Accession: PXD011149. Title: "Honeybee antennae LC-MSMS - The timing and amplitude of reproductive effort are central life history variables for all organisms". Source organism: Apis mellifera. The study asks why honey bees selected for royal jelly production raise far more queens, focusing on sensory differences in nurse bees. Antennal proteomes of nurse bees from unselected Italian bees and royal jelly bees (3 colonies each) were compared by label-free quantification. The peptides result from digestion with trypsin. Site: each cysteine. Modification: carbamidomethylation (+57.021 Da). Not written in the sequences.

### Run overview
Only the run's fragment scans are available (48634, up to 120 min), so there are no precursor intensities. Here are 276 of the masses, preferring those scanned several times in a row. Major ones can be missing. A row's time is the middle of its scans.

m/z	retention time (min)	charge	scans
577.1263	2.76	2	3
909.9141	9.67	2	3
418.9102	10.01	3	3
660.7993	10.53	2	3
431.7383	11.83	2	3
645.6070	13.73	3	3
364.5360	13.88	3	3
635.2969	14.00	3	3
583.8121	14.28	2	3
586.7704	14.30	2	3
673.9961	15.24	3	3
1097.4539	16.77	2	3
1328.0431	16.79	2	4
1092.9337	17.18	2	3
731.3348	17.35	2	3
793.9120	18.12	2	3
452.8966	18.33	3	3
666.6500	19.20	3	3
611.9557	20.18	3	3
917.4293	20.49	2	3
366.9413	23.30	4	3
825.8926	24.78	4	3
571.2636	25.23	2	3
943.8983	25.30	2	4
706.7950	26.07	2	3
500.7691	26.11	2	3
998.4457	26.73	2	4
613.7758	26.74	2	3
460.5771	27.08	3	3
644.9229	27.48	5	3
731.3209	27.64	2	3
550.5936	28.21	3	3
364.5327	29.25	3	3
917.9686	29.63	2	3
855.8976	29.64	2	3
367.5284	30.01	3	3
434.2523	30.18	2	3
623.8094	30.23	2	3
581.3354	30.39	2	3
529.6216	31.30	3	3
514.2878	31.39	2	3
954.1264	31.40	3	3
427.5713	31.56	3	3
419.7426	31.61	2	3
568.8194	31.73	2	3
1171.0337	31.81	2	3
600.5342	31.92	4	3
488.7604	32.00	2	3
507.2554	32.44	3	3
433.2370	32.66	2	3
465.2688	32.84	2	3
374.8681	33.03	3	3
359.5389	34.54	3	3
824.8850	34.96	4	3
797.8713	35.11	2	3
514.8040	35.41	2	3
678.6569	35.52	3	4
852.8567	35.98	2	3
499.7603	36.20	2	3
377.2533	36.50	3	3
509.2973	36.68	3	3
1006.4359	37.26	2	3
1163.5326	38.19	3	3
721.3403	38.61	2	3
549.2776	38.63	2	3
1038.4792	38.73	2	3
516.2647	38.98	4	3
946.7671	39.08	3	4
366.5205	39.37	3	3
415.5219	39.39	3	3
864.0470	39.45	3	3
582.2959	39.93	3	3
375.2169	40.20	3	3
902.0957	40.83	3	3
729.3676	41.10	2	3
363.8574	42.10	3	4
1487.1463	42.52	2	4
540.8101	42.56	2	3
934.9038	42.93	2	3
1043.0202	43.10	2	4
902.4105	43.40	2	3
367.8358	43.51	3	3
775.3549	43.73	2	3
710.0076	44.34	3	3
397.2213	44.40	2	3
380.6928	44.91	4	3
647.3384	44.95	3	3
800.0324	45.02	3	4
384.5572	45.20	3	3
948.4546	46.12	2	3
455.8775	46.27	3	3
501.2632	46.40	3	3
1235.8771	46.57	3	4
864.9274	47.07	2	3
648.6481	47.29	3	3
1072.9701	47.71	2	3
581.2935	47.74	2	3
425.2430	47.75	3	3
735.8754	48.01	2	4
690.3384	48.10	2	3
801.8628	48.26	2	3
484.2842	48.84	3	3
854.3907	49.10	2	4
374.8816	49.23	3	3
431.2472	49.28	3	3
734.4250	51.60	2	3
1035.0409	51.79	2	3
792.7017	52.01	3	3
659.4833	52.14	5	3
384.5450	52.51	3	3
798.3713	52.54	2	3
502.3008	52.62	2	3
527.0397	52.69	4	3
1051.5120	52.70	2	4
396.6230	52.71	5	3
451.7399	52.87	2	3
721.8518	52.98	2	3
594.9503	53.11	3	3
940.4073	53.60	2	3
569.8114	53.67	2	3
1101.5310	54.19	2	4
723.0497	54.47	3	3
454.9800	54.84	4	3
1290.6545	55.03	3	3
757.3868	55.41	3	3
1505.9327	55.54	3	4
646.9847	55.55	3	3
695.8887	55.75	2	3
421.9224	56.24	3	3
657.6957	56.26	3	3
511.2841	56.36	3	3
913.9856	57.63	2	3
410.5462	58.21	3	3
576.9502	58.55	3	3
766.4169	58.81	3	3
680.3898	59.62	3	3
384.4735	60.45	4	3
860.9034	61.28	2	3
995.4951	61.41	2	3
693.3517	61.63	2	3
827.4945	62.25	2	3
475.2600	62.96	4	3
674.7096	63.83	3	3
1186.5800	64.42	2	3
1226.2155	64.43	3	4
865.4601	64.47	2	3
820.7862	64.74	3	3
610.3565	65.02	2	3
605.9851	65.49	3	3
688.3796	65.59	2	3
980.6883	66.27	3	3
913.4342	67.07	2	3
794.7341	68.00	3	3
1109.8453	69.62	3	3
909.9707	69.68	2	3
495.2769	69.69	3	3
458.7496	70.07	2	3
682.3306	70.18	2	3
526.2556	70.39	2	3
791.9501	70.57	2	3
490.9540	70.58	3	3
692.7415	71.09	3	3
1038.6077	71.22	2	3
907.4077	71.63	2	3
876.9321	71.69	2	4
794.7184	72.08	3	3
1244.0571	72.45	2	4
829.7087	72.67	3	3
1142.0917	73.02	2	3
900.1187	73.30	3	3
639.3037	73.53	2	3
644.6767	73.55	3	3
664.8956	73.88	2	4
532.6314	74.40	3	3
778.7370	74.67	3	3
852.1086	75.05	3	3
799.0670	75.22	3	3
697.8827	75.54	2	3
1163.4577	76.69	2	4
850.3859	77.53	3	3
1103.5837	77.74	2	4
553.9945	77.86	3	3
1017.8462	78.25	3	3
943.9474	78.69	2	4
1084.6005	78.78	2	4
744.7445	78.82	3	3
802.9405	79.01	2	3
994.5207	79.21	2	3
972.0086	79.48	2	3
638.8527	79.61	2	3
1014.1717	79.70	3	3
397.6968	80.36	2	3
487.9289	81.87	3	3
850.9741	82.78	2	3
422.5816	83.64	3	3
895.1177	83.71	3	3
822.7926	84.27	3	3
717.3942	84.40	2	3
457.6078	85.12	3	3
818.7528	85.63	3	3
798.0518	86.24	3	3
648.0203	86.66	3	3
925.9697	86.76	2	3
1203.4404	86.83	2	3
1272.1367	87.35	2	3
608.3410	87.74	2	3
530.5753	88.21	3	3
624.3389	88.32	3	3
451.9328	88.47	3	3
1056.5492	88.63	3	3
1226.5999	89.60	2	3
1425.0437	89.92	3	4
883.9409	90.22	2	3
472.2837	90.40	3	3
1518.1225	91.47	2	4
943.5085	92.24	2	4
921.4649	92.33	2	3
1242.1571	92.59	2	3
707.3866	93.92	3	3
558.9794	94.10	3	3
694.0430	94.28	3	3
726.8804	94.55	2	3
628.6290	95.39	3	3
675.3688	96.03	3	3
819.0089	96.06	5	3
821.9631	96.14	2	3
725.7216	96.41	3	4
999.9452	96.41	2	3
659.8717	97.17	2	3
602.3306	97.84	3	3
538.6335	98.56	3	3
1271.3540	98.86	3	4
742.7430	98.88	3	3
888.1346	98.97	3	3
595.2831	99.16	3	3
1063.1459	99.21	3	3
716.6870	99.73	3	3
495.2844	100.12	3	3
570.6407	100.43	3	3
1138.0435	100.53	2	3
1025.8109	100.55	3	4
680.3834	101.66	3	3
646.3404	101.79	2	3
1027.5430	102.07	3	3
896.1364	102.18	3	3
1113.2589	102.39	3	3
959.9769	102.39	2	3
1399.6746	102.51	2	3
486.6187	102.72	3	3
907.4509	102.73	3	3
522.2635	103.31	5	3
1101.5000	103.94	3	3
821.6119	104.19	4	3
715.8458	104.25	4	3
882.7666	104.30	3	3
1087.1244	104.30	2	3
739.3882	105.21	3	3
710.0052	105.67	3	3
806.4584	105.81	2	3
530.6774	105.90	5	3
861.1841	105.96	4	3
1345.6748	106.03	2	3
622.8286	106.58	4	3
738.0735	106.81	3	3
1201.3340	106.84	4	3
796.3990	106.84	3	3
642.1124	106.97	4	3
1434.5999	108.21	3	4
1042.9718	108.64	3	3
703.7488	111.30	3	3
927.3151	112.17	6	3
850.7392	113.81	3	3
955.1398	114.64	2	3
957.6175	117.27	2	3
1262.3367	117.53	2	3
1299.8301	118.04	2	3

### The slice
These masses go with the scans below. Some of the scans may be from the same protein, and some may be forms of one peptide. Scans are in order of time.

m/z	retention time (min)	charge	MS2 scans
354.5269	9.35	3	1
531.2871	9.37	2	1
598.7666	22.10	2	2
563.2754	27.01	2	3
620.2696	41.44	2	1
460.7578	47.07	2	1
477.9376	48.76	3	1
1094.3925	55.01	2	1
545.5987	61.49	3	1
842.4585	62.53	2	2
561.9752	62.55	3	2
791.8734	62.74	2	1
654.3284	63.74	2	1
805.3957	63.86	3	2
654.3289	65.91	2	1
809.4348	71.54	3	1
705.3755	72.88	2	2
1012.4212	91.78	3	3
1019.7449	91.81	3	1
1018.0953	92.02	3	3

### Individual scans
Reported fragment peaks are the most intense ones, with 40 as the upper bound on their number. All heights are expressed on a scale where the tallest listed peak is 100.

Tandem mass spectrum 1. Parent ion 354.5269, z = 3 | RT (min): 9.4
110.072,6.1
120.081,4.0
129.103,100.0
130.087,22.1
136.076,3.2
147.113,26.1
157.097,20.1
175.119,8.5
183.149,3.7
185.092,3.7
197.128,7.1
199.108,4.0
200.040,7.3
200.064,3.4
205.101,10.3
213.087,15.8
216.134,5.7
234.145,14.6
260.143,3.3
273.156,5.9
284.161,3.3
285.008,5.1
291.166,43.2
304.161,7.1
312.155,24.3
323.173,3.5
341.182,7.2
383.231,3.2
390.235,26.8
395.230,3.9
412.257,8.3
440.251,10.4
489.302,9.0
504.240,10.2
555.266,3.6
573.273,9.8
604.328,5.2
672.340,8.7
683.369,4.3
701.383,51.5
Best match: TMKPDVVGSK [0.99]
Source protein: thioredoxin-dependent peroxiredoxin (LOC409954, A0A7M7G8Z8)
Interpreted peaks:
y1-H2O+ 129.103
y1-NH3+ 130.087
y1+ 147.113
internal VG 157.097
internal PD-CO 185.092
a2+ 205.101
internal PD 213.087
y2-H2O+ 216.134
y2+ 234.145
internal MK 260.143
y3-H2O+ 273.156
y3+ 291.166
internal PDV 312.155
internal KPD 341.182
y4+ 390.235
internal KPDV 440.251
y5+ 489.302
b5+ 573.273
y6+ 604.328
b6+ 672.340
y7-H2O+ 683.369
y7+ 701.383

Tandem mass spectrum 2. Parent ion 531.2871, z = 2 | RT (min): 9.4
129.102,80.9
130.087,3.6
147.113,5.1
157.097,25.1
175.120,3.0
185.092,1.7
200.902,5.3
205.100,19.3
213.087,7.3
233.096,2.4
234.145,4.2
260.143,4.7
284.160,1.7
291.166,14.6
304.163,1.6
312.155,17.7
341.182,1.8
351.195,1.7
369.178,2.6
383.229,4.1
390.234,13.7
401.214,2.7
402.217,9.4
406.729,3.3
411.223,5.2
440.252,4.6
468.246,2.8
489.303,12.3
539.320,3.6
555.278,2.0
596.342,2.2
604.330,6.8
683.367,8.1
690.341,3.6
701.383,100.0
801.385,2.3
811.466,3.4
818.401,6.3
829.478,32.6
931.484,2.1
Same neutral mass as scan 1, in a different charge state and at about the same time. Shared peaks include that scan's y1+, y2+, y3+, y4+, y5+, y6+ and y7+.
Best match: TMKPDVVGSK [0.99]
Source protein: thioredoxin-dependent peroxiredoxin (LOC409954, A0A7M7G8Z8)
Interpreted peaks:
y1-H2O+ 129.102
y1-NH3+ 130.087
y1+ 147.113
internal VG 157.097
internal PD-CO 185.092
a2+ 205.100
internal PD 213.087
b2+ 233.096
y2+ 234.145
internal MK 260.143
y3+ 291.166
internal PDV 312.155
internal KPD 341.182
y7++ 351.195
y4+ 390.234
y8-NH3++ 406.729
internal PDVV 411.223
internal KPDV 440.252
internal PDVVG 468.246
y5+ 489.303
internal PDVVGS 555.278
y6+ 604.330
y7-H2O+ 683.367
y7+ 701.383
y8-H2O+ 811.466
y8+ 829.478

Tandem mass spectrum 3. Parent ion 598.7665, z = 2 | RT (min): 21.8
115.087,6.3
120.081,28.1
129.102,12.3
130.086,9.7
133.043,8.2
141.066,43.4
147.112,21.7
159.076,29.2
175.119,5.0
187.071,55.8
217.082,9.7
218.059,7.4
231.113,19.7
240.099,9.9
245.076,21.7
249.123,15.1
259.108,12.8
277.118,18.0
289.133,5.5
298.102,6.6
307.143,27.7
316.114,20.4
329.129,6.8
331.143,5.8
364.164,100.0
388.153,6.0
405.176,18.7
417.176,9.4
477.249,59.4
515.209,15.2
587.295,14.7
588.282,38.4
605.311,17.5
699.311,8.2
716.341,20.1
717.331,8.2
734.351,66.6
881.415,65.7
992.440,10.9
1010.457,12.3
Best match: ADEFEQIGCK [0.99]
Source protein: thioredoxin-dependent peroxiredoxin (LOC409954, A0A7M7G8Z8)
Interpreted peaks:
imm F 120.081
y1-H2O+ 129.102
y1-NH3+ 130.086
imm C(cam) 133.043
y1+ 147.112
a2+ 159.076
b2+ 187.071
internal DE-CO 217.082
internal GC 218.059
internal DE 245.076
internal EF-CO 249.123
internal EF-H2O 259.108
internal EF 277.118
y2-H2O+ 289.133
b3-H2O+ 298.102
y2+ 307.143
b3+ 316.114
internal IGC 331.143
y3+ 364.164
internal FEQ 405.176
y4+ 477.249
y5-NH3+ 588.282
y5+ 605.311
y6-H2O+ 716.341
y6+ 734.351
y7+ 881.415
y8-H2O+ 992.440
y8+ 1010.457

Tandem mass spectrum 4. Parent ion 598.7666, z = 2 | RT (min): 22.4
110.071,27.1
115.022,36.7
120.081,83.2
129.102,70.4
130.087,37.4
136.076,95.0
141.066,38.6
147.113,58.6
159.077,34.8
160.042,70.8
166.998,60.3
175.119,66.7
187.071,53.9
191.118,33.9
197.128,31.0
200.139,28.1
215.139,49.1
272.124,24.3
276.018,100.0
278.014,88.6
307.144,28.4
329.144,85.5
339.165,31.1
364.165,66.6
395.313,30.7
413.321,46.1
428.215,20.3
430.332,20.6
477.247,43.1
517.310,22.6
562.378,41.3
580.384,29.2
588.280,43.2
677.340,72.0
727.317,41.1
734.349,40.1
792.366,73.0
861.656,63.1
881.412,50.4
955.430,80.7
The same precursor as scan 3. Recurring here: that scan's b2+, y1+, y2+, y3+, y4+, y6+ and y7+.
Best match: ADEFEQIGCK [0.99]
Source protein: thioredoxin-dependent peroxiredoxin (LOC409954, A0A7M7G8Z8)
Interpreted peaks:
imm F 120.081
y1-H2O+ 129.102
y1-NH3+ 130.087
y1+ 147.113
a2+ 159.077
b2+ 187.071
y2+ 307.144
y3+ 364.165
internal EQIG 428.215
y4+ 477.247
y5-NH3+ 588.280
y6+ 734.349
y7+ 881.412
Another precursor seems to contribute: ELYDCTQIR (2+, m/z 599.28): y1+ 175.119, y4+ 517.310, y5+ 677.340, y6+ 792.366, y7+ 955.430

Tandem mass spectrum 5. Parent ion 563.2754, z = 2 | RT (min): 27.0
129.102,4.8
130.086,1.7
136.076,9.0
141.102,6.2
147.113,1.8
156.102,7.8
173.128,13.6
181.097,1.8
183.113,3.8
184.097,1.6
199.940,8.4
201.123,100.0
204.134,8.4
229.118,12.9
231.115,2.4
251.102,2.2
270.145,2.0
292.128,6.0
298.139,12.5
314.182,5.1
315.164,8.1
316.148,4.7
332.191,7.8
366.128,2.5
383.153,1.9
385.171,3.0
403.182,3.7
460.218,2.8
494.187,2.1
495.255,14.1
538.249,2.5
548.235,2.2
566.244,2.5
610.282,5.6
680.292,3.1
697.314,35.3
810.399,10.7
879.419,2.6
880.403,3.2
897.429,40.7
Best match: DISLSDYQGK [0.99]
Source protein: thioredoxin-dependent peroxiredoxin (LOC409954, A0A7M7G8Z8)
Interpreted peaks:
y1-H2O+ 129.102
y1-NH3+ 130.086
imm Y 136.076
y1+ 147.113
a2+ 201.123
y2+ 204.134
b2+ 229.118
internal YQ 292.128
b3-H2O+ 298.139
y3-H2O+ 314.182
y3-NH3+ 315.164
b3+ 316.148
y3+ 332.191
internal SDY 366.128
internal SLSD 403.182
internal SDYQ 494.187
y4+ 495.255
y5+ 610.282
y6-NH3+ 680.292
y6+ 697.314
y7+ 810.399
y8-H2O+ 879.419
y8-NH3+ 880.403
y8+ 897.429

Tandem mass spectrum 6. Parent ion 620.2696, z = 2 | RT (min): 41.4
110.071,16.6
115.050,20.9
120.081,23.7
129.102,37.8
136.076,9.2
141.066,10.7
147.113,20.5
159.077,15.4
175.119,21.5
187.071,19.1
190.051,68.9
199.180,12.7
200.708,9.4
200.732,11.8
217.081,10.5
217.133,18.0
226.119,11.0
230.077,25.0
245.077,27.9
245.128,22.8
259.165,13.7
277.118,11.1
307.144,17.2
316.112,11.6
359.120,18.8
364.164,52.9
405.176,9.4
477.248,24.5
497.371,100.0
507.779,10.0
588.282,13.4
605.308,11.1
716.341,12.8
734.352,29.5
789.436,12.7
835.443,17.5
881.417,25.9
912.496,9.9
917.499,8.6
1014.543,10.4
Relative to scan 4, this peptide measures about 43.01 Da heavier. Recurring here: that scan's y1+, y2+, y3+, y4+, y6+ and y7+. Moved by the same mass: that scan's b2+ to 230.077.
Best match: (carb)-ADEFEQIGCK [0.85]
Source protein: thioredoxin-dependent peroxiredoxin (LOC409954, A0A7M7G8Z8)
Interpreted peaks:
b1+ 115.050
imm F 120.081
y1-H2O+ 129.102
y1+ 147.113
b2+ 230.077
y2+ 307.144
b3+ 359.120
y3+ 364.164
internal FEQ 405.176
y4+ 477.248
y5-NH3+ 588.282
y5+ 605.308
y6-H2O+ 716.341
y6+ 734.352
y7+ 881.417

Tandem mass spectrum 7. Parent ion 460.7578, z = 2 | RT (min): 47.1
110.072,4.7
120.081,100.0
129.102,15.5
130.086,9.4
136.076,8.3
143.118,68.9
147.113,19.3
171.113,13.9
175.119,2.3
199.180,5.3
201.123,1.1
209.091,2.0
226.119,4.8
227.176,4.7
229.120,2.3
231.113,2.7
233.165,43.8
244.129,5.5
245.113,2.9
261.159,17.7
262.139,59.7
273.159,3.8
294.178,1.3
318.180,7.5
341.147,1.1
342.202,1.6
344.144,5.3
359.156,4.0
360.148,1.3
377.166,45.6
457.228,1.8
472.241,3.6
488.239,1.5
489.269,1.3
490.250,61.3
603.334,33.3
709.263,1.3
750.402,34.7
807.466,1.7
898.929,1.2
Best match: GLFIIDDK [0.99]
Source protein: thioredoxin-dependent peroxiredoxin (LOC409954, A0A7M7G8Z8)
Interpreted peaks:
imm F 120.081
y1-H2O+ 129.102
y1-NH3+ 130.086
a2+ 143.118
y1+ 147.113
b2+ 171.113
internal II-CO 199.180
internal ID-CO 201.123
internal II 227.176
internal ID 229.120
internal LF-CO 233.165
y2-H2O+ 244.129
y2-NH3+ 245.113
internal LF 261.159
y2+ 262.139
b3+ 318.180
internal IID 342.202
internal IDD 344.144
y3-H2O+ 359.156
y3+ 377.166
internal IIDD 457.228
y4-H2O+ 472.241
internal FIID 489.269
y4+ 490.250
y5+ 603.334
y6+ 750.402

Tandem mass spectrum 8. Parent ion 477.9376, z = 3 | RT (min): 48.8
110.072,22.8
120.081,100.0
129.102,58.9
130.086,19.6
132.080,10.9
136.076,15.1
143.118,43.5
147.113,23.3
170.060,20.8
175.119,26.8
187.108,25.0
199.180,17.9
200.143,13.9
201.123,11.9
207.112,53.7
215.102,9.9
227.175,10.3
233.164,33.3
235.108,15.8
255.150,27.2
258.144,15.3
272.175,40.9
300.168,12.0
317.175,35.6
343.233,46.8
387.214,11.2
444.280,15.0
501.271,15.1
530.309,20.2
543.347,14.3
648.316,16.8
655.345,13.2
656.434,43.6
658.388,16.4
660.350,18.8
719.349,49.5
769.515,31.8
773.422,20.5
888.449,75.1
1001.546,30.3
Compared with scan 7, the neutral mass is about 511.29 Da heavier. Moved by the same mass: scan 7's y1+ to 658.388 (y5+ here), y2+ to 773.422 (y6+ here), y3+ to 888.449 (y7+ here), y4+ to 1001.546 (y8+ here).
Best match: GLFIIDDKQNLR [0.99]
Source protein: thioredoxin-dependent peroxiredoxin (LOC409954, A0A7M7G8Z8)
Interpreted peaks:
imm F 120.081
a2+ 143.118
y1+ 175.119
b3-H2O+ 300.168
y6++ 387.214
y8++ 501.271
y4+ 530.309
y5+ 658.388
y6+ 773.422
y7+ 888.449
y8+ 1001.546

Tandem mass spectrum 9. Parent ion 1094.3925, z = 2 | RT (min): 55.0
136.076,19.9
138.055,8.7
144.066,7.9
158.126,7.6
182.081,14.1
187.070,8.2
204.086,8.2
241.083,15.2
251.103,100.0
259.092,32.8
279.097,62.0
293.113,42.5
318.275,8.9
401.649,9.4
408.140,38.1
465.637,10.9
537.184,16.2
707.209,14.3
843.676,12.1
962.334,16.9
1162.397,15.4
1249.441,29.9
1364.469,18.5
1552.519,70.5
Best match: DYEEVGMDSAEGEGEGAEEY + a sodium ion in place of a proton (+21.982 Da) (site open) [0.40]
Source protein: Tubulin alpha chain (408388, A0A7M7GZE6), if the peptide is right
Interpreted peaks:
imm Y 136.076
y1+ 182.081
internal EG 187.070
internal EE-H2O 241.083
a2+ 251.103
internal EE 259.092
b2+ 279.097
y2-H2O+ 293.113
b3+ 408.140
b4+ 537.184
y9+ 962.334
y11+ 1162.397
y12+ 1249.441
y13+ 1364.469
y15+ 1552.519

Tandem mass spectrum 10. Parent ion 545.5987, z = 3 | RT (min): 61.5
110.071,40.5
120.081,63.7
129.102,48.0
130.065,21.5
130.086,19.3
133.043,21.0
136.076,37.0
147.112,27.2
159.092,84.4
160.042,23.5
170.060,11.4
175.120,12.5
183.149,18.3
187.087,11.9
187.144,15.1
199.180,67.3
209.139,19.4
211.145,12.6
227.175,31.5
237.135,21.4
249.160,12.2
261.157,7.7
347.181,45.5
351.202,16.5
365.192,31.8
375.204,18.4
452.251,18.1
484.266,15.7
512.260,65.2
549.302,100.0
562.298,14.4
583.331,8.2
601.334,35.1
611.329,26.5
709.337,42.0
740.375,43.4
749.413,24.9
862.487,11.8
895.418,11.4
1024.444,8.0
Best match: HVQFVEWCPTGFK [0.99]
Source protein: a variant or close relative of Tubulin alpha chain (408388, A0A7M7GZE6)
Interpreted peaks:
imm H 110.071
imm F 120.081
y1-H2O+ 129.102
y1-NH3+ 130.086
imm C(cam) 133.043
y1+ 147.112
imm W 159.092
a2+ 209.139
b2+ 237.135
b3-H2O+ 347.181
y3+ 351.202
b3+ 365.192
internal VQF 375.204
y4+ 452.251
a4+ 484.266
b4+ 512.260
y5+ 549.302
a5+ 583.331
b5+ 611.329
y6+ 709.337
b6+ 740.375
y7+ 895.418
y8+ 1024.444

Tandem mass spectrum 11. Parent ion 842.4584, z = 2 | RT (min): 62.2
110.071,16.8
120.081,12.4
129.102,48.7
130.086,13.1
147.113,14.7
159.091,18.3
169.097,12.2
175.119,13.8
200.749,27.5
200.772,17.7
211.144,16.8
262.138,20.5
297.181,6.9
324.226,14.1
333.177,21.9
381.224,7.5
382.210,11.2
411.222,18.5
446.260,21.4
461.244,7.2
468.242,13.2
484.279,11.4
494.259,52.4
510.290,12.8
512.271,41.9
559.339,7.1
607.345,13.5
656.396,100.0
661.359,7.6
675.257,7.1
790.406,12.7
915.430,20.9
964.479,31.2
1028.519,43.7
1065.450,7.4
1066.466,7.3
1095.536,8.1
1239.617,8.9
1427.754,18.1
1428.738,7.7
Best match: KQGGLGEMNIPLLADK [0.99]
Source protein: thioredoxin-dependent peroxiredoxin (LOC409954, A0A7M7G8Z8)
Interpreted peaks:
y1-H2O+ 129.102
y1-NH3+ 130.086
y1+ 147.113
y2+ 262.138
internal IPL 324.226
y3+ 333.177
y4+ 446.260
b5+ 484.279
internal PLLAD 510.290
y5+ 559.339
y6+ 656.396
b9+ 915.430
b10+ 1028.519
y14+ 1427.754

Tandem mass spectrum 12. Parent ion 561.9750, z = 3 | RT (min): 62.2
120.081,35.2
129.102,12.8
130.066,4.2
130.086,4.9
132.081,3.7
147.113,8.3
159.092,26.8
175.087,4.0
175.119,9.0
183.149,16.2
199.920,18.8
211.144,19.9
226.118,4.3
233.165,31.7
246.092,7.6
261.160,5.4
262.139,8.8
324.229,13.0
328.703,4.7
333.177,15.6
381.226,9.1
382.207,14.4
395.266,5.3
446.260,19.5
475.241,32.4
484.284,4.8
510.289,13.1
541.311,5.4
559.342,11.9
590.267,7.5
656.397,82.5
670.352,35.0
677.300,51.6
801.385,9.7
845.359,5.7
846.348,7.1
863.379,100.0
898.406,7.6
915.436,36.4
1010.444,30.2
Same neutral mass as scan 11, in a different charge state and at about the same time. Recurring here: that scan's b5+, b9+, y1+, y2+, y3+, y4+, y5+ and y6+.
Best match: KQGGLGEMNIPLLADK [0.99]
Source protein: thioredoxin-dependent peroxiredoxin (LOC409954, A0A7M7G8Z8)
Interpreted peaks:
b2-H2O++ 120.081
y1-H2O+ 129.102
y1-NH3+ 130.086
y1+ 147.113
y2+ 262.139
internal IPL 324.229
y6++ 328.703
y3+ 333.177
internal PLLA 395.266
y4+ 446.260
b5+ 484.284
internal PLLAD 510.289
b6+ 541.311
y5+ 559.342
y6+ 656.397
b7+ 670.352
b8+ 801.385
b9-NH3+ 898.406
b9+ 915.436
Another precursor seems to contribute: IFWSDWNR (2+, m/z 562.27): y1+ 175.119, b2+ 261.160, y3+ 475.241, y4+ 590.267, y5+ 677.300, y6+ 863.379, y7+ 1010.444

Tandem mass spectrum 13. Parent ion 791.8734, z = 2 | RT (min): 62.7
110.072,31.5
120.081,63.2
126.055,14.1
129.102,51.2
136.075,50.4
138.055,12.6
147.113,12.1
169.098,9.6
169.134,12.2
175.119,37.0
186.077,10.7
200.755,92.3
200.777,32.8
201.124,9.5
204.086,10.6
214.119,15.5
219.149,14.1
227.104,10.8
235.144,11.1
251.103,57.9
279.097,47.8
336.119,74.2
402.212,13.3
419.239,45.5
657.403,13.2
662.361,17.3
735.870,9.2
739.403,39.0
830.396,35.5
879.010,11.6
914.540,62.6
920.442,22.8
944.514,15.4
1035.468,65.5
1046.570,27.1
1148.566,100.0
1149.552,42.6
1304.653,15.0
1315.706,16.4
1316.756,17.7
Best match: DYGVLDEESGVPFR [0.99]
Source protein: thioredoxin-dependent peroxiredoxin (LOC409954, A0A7M7G8Z8)
Interpreted peaks:
imm F 120.081
imm Y 136.075
y1+ 175.119
a2+ 251.103
b2+ 279.097
b3+ 336.119
y3-NH3+ 402.212
y3+ 419.239
y6+ 662.361
y8+ 920.442
y9+ 1035.468
y10+ 1148.566
y12+ 1304.653

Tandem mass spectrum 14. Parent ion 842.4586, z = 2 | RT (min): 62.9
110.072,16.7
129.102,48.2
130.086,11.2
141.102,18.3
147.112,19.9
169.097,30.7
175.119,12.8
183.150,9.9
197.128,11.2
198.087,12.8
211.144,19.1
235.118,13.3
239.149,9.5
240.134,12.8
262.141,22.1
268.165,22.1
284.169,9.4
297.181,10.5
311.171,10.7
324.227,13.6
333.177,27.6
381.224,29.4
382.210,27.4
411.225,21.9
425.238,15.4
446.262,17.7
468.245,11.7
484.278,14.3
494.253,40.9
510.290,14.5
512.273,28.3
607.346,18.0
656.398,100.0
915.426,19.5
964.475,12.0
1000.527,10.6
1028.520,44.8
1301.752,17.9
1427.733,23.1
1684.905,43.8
Same precursor as scan 11. The peaks in common include scan 11's b9+, b10+, y1+, y2+, y3+, y4+ and y6+.
Best match: KQGGLGEMNIPLLADK [0.90]
Source protein: thioredoxin-dependent peroxiredoxin (LOC409954, A0A7M7G8Z8)
Interpreted peaks:
y1-H2O+ 129.102
y1-NH3+ 130.086
y1+ 147.112
b2-H2O+ 239.149
b2-NH3+ 240.134
y2+ 262.141
internal IPL 324.227
y3+ 333.177
y4+ 446.262
internal PLLAD 510.290
y6+ 656.398
b9+ 915.426
a10+ 1000.527
b10+ 1028.520

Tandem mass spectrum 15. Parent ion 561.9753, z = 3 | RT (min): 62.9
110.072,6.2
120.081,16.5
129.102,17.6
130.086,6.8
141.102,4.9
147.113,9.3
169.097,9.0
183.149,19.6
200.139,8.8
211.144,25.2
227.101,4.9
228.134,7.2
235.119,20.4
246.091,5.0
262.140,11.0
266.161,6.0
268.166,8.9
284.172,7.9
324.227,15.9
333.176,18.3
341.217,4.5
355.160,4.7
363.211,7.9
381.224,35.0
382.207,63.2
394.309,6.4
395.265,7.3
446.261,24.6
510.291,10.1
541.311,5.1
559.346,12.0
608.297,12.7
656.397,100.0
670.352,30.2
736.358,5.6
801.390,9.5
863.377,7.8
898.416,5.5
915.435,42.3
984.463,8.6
Same precursor as scan 12. Recurring here: scan 12's b8+, b9+, y1+, y2+, y3+, y4+, y5+ and y6+.
Best match: KQGGLGEMNIPLLADK [0.99]
Source protein: thioredoxin-dependent peroxiredoxin (LOC409954, A0A7M7G8Z8)
Interpreted peaks:
b2-H2O++ 120.081
y1-H2O+ 129.102
y1-NH3+ 130.086
y1+ 147.113
internal IP-CO 183.149
internal NI-CO 200.139
internal IP 211.144
internal NI 228.134
internal MN 246.091
y2+ 262.140
internal IPL 324.227
y3+ 333.176
internal PLLA 395.265
y4+ 446.261
internal PLLAD 510.291
b6+ 541.311
y5+ 559.346
y6+ 656.397
b7+ 670.352
b8+ 801.390
b9-NH3+ 898.416
b9+ 915.435

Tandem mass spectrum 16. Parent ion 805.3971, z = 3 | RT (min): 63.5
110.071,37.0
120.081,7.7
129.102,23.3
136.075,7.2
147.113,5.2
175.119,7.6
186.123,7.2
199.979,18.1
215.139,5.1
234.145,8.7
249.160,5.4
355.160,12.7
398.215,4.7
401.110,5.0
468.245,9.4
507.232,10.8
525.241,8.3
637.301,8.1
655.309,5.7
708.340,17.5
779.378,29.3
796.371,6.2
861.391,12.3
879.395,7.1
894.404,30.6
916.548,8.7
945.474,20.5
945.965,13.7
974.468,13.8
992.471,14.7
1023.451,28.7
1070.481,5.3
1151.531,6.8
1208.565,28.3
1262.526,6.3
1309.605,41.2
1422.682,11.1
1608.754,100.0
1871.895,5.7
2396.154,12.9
Best match: (pyro)-QLYHPEQLITGKEDAANNYAR [0.99]
Source protein: a variant or close relative of Tubulin alpha chain (408388, A0A7M7GZE6)
Interpreted peaks:
imm H 110.071
imm Y 136.075
y1+ 175.119
internal GK 186.123
internal IT 215.139
internal PEQ 355.160
internal PEQL 468.245
b4-H2O+ 507.232
b4+ 525.241
y5+ 637.301
y12++ 655.309
y6+ 708.340
y7+ 779.378
b7-H2O+ 861.391
b7+ 879.395
y8+ 894.404
y17++ 945.474
b8-H2O+ 974.468
b8+ 992.471
y9+ 1023.451
y10+ 1151.531
y11+ 1208.565
y12+ 1309.605
y13+ 1422.682
y17-H2O+ 1871.895

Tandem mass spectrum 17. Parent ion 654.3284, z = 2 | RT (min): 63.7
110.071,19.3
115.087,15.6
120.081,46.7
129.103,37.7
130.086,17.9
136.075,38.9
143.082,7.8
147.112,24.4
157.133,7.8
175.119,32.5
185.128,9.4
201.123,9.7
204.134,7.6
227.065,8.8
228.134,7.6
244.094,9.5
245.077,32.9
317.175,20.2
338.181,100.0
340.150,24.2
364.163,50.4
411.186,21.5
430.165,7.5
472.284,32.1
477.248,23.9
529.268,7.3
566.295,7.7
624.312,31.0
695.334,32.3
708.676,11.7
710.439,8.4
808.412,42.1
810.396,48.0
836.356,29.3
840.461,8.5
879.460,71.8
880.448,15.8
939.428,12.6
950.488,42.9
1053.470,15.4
Best match: EDLAALELDYR [0.99]
Source protein: a variant or close relative of Tubulin alpha chain (408388, A0A7M7GZE6)
Interpreted peaks:
internal AA-CO 115.087
imm Y 136.075
internal AA 143.082
internal LA-CO 157.133
y1+ 175.119
internal LA 185.128
b2-H2O+ 227.065
b2+ 245.077
y2+ 338.181
b3-H2O+ 340.150
b4-H2O+ 411.186
y4+ 566.295
y5+ 695.334
y6+ 808.412
y7+ 879.460
y8+ 950.488

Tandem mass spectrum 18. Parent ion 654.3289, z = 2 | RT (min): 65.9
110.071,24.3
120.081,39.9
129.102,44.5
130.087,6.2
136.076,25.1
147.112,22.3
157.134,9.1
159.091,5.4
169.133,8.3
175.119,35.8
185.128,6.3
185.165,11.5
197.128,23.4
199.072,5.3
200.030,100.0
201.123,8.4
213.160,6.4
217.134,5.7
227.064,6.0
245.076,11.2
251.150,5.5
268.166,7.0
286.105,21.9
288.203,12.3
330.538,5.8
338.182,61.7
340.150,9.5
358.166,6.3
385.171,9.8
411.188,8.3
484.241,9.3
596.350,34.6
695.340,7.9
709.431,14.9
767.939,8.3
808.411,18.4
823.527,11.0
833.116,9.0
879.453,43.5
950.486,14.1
Same precursor as scan 17, but 2 min later. Shared peaks include scan 17's b2+, y1+, y2+, y5+, y6+, y7+ and y8+.
Best match: EDLAALELDYR [0.99]
Source protein: a variant or close relative of Tubulin alpha chain (408388, A0A7M7GZE6)
Interpreted peaks:
imm Y 136.076
y1+ 175.119
b2-H2O+ 227.064
b2+ 245.076
y2+ 338.182
b3-H2O+ 340.150
b3+ 358.166
b4-H2O+ 411.188
y5+ 695.340
y6+ 808.411
y7+ 879.453
y8+ 950.486

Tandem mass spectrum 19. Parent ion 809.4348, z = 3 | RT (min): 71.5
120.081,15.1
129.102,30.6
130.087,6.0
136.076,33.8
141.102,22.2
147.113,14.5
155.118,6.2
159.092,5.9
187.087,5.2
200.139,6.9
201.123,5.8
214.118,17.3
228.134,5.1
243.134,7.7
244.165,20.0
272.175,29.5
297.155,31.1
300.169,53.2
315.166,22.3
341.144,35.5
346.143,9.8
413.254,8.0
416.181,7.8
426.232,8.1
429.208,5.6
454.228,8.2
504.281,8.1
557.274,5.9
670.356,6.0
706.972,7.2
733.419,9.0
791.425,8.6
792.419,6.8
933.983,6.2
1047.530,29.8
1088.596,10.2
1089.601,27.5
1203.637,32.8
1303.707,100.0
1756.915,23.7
Best match: LWIEQPENIPTCLVTKPYPK [0.90]
Source protein: peptidyl-tRNA hydrolase (725196, A0A7M7LLZ0)
Interpreted peaks:
y1-H2O+ 129.102
y1-NH3+ 130.087
imm Y 136.076
y1+ 147.113
imm W 159.092
internal NI-CO 200.139
internal VT 201.123
internal NI 228.134
internal IE 243.134
y2+ 244.165
a2+ 272.175
b2+ 300.169
internal PEN 341.144
b3+ 413.254
internal NIPT 426.232
internal PENI 454.228
y4+ 504.281
internal WIEQ 557.274
b5+ 670.356
y6+ 733.419
y16-H2O++ 933.983
y11+ 1303.707
y15+ 1756.915

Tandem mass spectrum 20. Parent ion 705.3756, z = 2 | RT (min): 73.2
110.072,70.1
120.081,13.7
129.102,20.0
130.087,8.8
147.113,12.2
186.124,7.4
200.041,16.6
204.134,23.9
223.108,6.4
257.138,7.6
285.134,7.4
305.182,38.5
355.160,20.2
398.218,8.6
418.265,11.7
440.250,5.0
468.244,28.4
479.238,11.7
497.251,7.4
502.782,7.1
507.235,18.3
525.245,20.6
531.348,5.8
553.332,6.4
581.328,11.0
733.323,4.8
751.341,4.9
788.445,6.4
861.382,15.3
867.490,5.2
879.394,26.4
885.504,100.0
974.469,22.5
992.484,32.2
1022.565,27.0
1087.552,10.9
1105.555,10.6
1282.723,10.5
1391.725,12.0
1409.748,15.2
Compared with scan 16, this peptide measures about 1004.43 Da lighter. The peaks in common include that scan's b4+, b7+ and b8+. Shifted by that mass: scan 16's y11+ to 204.134 (y2+ here).
Best match: (pyro)-QLYHPEQLITGK [0.99]
Source protein: a variant or close relative of Tubulin alpha chain (408388, A0A7M7GZE6)
Interpreted peaks:
imm H 110.072
y1-H2O+ 129.102
y1-NH3+ 130.087
y1+ 147.113
y2-H2O+ 186.124
y2+ 204.134
y3+ 305.182
internal PEQ 355.160
y4+ 418.265
internal PEQL 468.244
a4+ 497.251
y9-H2O++ 502.782
b4-H2O+ 507.235
b4+ 525.245
y5+ 531.348
internal PEQLI 581.328
b6-H2O+ 733.323
b6+ 751.341
y7+ 788.445
b7-H2O+ 861.382
y8-H2O+ 867.490
b7+ 879.394
y8+ 885.504
b8-H2O+ 974.469
b8+ 992.484
y9+ 1022.565
b9-H2O+ 1087.552
b9+ 1105.555
parent+ 1409.748

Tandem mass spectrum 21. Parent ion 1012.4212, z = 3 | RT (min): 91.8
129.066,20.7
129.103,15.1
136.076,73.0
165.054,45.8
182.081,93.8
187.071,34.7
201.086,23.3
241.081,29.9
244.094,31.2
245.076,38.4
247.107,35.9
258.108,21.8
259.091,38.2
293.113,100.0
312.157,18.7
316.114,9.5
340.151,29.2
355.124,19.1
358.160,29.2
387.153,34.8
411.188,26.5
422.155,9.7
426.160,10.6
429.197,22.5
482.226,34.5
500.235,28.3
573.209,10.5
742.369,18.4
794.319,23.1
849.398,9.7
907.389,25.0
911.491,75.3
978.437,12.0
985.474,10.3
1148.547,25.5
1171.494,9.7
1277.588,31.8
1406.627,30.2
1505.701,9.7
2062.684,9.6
Best match: EDLAALEKDYEEVGMDSAEGEGEGAEEY [0.90]
Source protein: Tubulin alpha chain (408388, A0A7M7GZE6)
Interpreted peaks:
internal GA 129.066
imm Y 136.076
y1+ 182.081
internal EG 187.071
internal AE 201.086
internal EE-H2O 241.081
internal GEG 244.094
b2+ 245.076
internal AEG 258.108
internal EE 259.091
y2-H2O+ 293.113
internal EGE 316.114
b3-H2O+ 340.151
b3+ 358.160
internal AEGE 387.153
b4-H2O+ 411.188
y3-H2O+ 422.155
b4+ 429.197
b5-H2O+ 482.226
b5+ 500.235
b9+ 985.474
b10+ 1148.547
b11+ 1277.588
b12+ 1406.627
b13+ 1505.701

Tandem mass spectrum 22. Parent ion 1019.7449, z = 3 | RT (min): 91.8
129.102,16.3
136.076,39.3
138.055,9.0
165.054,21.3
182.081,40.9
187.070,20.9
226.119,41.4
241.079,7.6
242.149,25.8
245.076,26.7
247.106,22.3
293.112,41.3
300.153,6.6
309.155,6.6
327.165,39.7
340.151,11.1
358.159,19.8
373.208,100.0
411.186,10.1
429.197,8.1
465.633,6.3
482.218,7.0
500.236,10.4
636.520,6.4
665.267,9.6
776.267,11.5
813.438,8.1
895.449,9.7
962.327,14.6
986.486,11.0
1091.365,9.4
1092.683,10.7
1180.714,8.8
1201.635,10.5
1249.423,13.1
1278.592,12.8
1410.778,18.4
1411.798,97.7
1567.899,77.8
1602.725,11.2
Best match: EDLAALEKDYEEVGMDSAEGEGEGAEEY plus a sodium ion in place of a proton (+21.982 Da), site not determined [0.40]
Source protein: Tubulin alpha chain (408388, A0A7M7GZE6), if the peptide is right
Interpreted peaks:
imm Y 136.076
y1+ 182.081
b2+ 245.076
y2-H2O+ 293.112
internal DLA 300.153
b3-H2O+ 340.151
b3+ 358.159
b4-H2O+ 411.186
b4+ 429.197
b5-H2O+ 482.218
b5+ 500.236
y7+ 776.267
y9+ 962.327
y10+ 1091.365
y12+ 1249.423

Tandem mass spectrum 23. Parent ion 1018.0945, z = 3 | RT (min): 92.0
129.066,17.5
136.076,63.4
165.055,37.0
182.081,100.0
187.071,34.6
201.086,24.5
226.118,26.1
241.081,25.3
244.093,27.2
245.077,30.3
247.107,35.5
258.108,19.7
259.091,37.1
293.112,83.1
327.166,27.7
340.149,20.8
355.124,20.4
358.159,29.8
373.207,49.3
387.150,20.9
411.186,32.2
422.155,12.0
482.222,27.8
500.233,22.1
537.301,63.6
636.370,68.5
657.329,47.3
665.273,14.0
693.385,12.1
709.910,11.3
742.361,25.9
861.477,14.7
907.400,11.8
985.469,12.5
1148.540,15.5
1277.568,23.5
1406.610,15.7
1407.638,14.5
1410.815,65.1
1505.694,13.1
Best match: EDLAALEKDYEEVGM(ox)DSAEGEGEGAEEY selected as M+1 [0.90]
Source protein: Tubulin alpha chain (408388, A0A7M7GZE6)
Interpreted peaks:
internal GA 129.066
imm Y 136.076
y1+ 182.081
internal EG 187.071
internal AE 201.086
internal EE-H2O 241.081
internal GEG 244.093
b2+ 245.077
internal AEG 258.108
internal EE 259.091
y2-H2O+ 293.112
b3-H2O+ 340.149
b3+ 358.159
internal AEGE 387.150
b4-H2O+ 411.186
y3-H2O+ 422.155
b5-H2O+ 482.222
b5+ 500.233
b7+ 742.361
b9+ 985.469
b10+ 1148.540
b11+ 1277.568
b12+ 1406.610
b13+ 1505.694

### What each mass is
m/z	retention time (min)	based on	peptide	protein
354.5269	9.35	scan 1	TMKPDVVGSK	thioredoxin-dependent peroxiredoxin (A0A7M7G8Z8)
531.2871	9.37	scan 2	TMKPDVVGSK	thioredoxin-dependent peroxiredoxin (A0A7M7G8Z8)
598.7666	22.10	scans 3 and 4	ADEFEQIGCK	thioredoxin-dependent peroxiredoxin (A0A7M7G8Z8)
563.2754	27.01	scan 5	DISLSDYQGK	thioredoxin-dependent peroxiredoxin (A0A7M7G8Z8)
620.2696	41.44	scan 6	(carb)-ADEFEQIGCK	thioredoxin-dependent peroxiredoxin (A0A7M7G8Z8)
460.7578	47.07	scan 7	GLFIIDDK	thioredoxin-dependent peroxiredoxin (A0A7M7G8Z8)
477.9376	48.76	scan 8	GLFIIDDKQNLR	thioredoxin-dependent peroxiredoxin (A0A7M7G8Z8)
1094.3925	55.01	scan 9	DYEEVGMDSAEGEGEGAEEY with a sodium ion in place of a proton (+21.982 Da) (unlocalised) (only a guess)	Tubulin alpha chain (A0A7M7GZE6), if the peptide is right
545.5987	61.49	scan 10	HVQFVEWCPTGFK	a variant or close relative of Tubulin alpha chain (A0A7M7GZE6)
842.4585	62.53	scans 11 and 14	KQGGLGEMNIPLLADK	thioredoxin-dependent peroxiredoxin (A0A7M7G8Z8)
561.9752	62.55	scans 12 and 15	KQGGLGEMNIPLLADK	thioredoxin-dependent peroxiredoxin (A0A7M7G8Z8)
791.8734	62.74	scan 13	DYGVLDEESGVPFR	thioredoxin-dependent peroxiredoxin (A0A7M7G8Z8)
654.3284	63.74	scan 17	EDLAALELDYR	a variant or close relative of Tubulin alpha chain (A0A7M7GZE6)
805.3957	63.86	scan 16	(pyro)-QLYHPEQLITGKEDAANNYAR	a variant or close relative of Tubulin alpha chain (A0A7M7GZE6)
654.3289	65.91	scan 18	EDLAALELDYR	a variant or close relative of Tubulin alpha chain (A0A7M7GZE6)
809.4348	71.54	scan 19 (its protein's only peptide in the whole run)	LWIEQPENIPTCLVTKPYPK	peptidyl-tRNA hydrolase (A0A7M7LLZ0) (rests on one peptide)
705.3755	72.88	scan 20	(pyro)-QLYHPEQLITGK	a variant or close relative of Tubulin alpha chain (A0A7M7GZE6)
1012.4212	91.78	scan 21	EDLAALEKDYEEVGMDSAEGEGEGAEEY	Tubulin alpha chain (A0A7M7GZE6)
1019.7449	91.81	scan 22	EDLAALEKDYEEVGMDSAEGEGEGAEEY and a sodium ion in place of a proton (+21.982 Da), position not fixed by the fragments (only a guess)	Tubulin alpha chain (A0A7M7GZE6), if the peptide is right
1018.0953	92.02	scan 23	EDLAALEKDYEEVGM(ox)DSAEGEGEGAEEY selected as M+1	Tubulin alpha chain (A0A7M7GZE6)

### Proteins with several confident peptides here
- Scans 1, 2, 3, 4, 5, 6, 7, 8, 11, 12, 13, 14 and 15: 7 peptides of thioredoxin-dependent peroxiredoxin (LOC409954, A0A7M7G8Z8). These scans cover residues 24-33, 59-68, 89-104, 111-136 and 179-188 of its 194 residues.
- Scans 10, 16, 17, 18, 20, 21 and 23: 5 peptides of Tubulin alpha chain (408388, A0A7M7GZE6) or of its close relatives. Scans 9 and 22 may belong here too.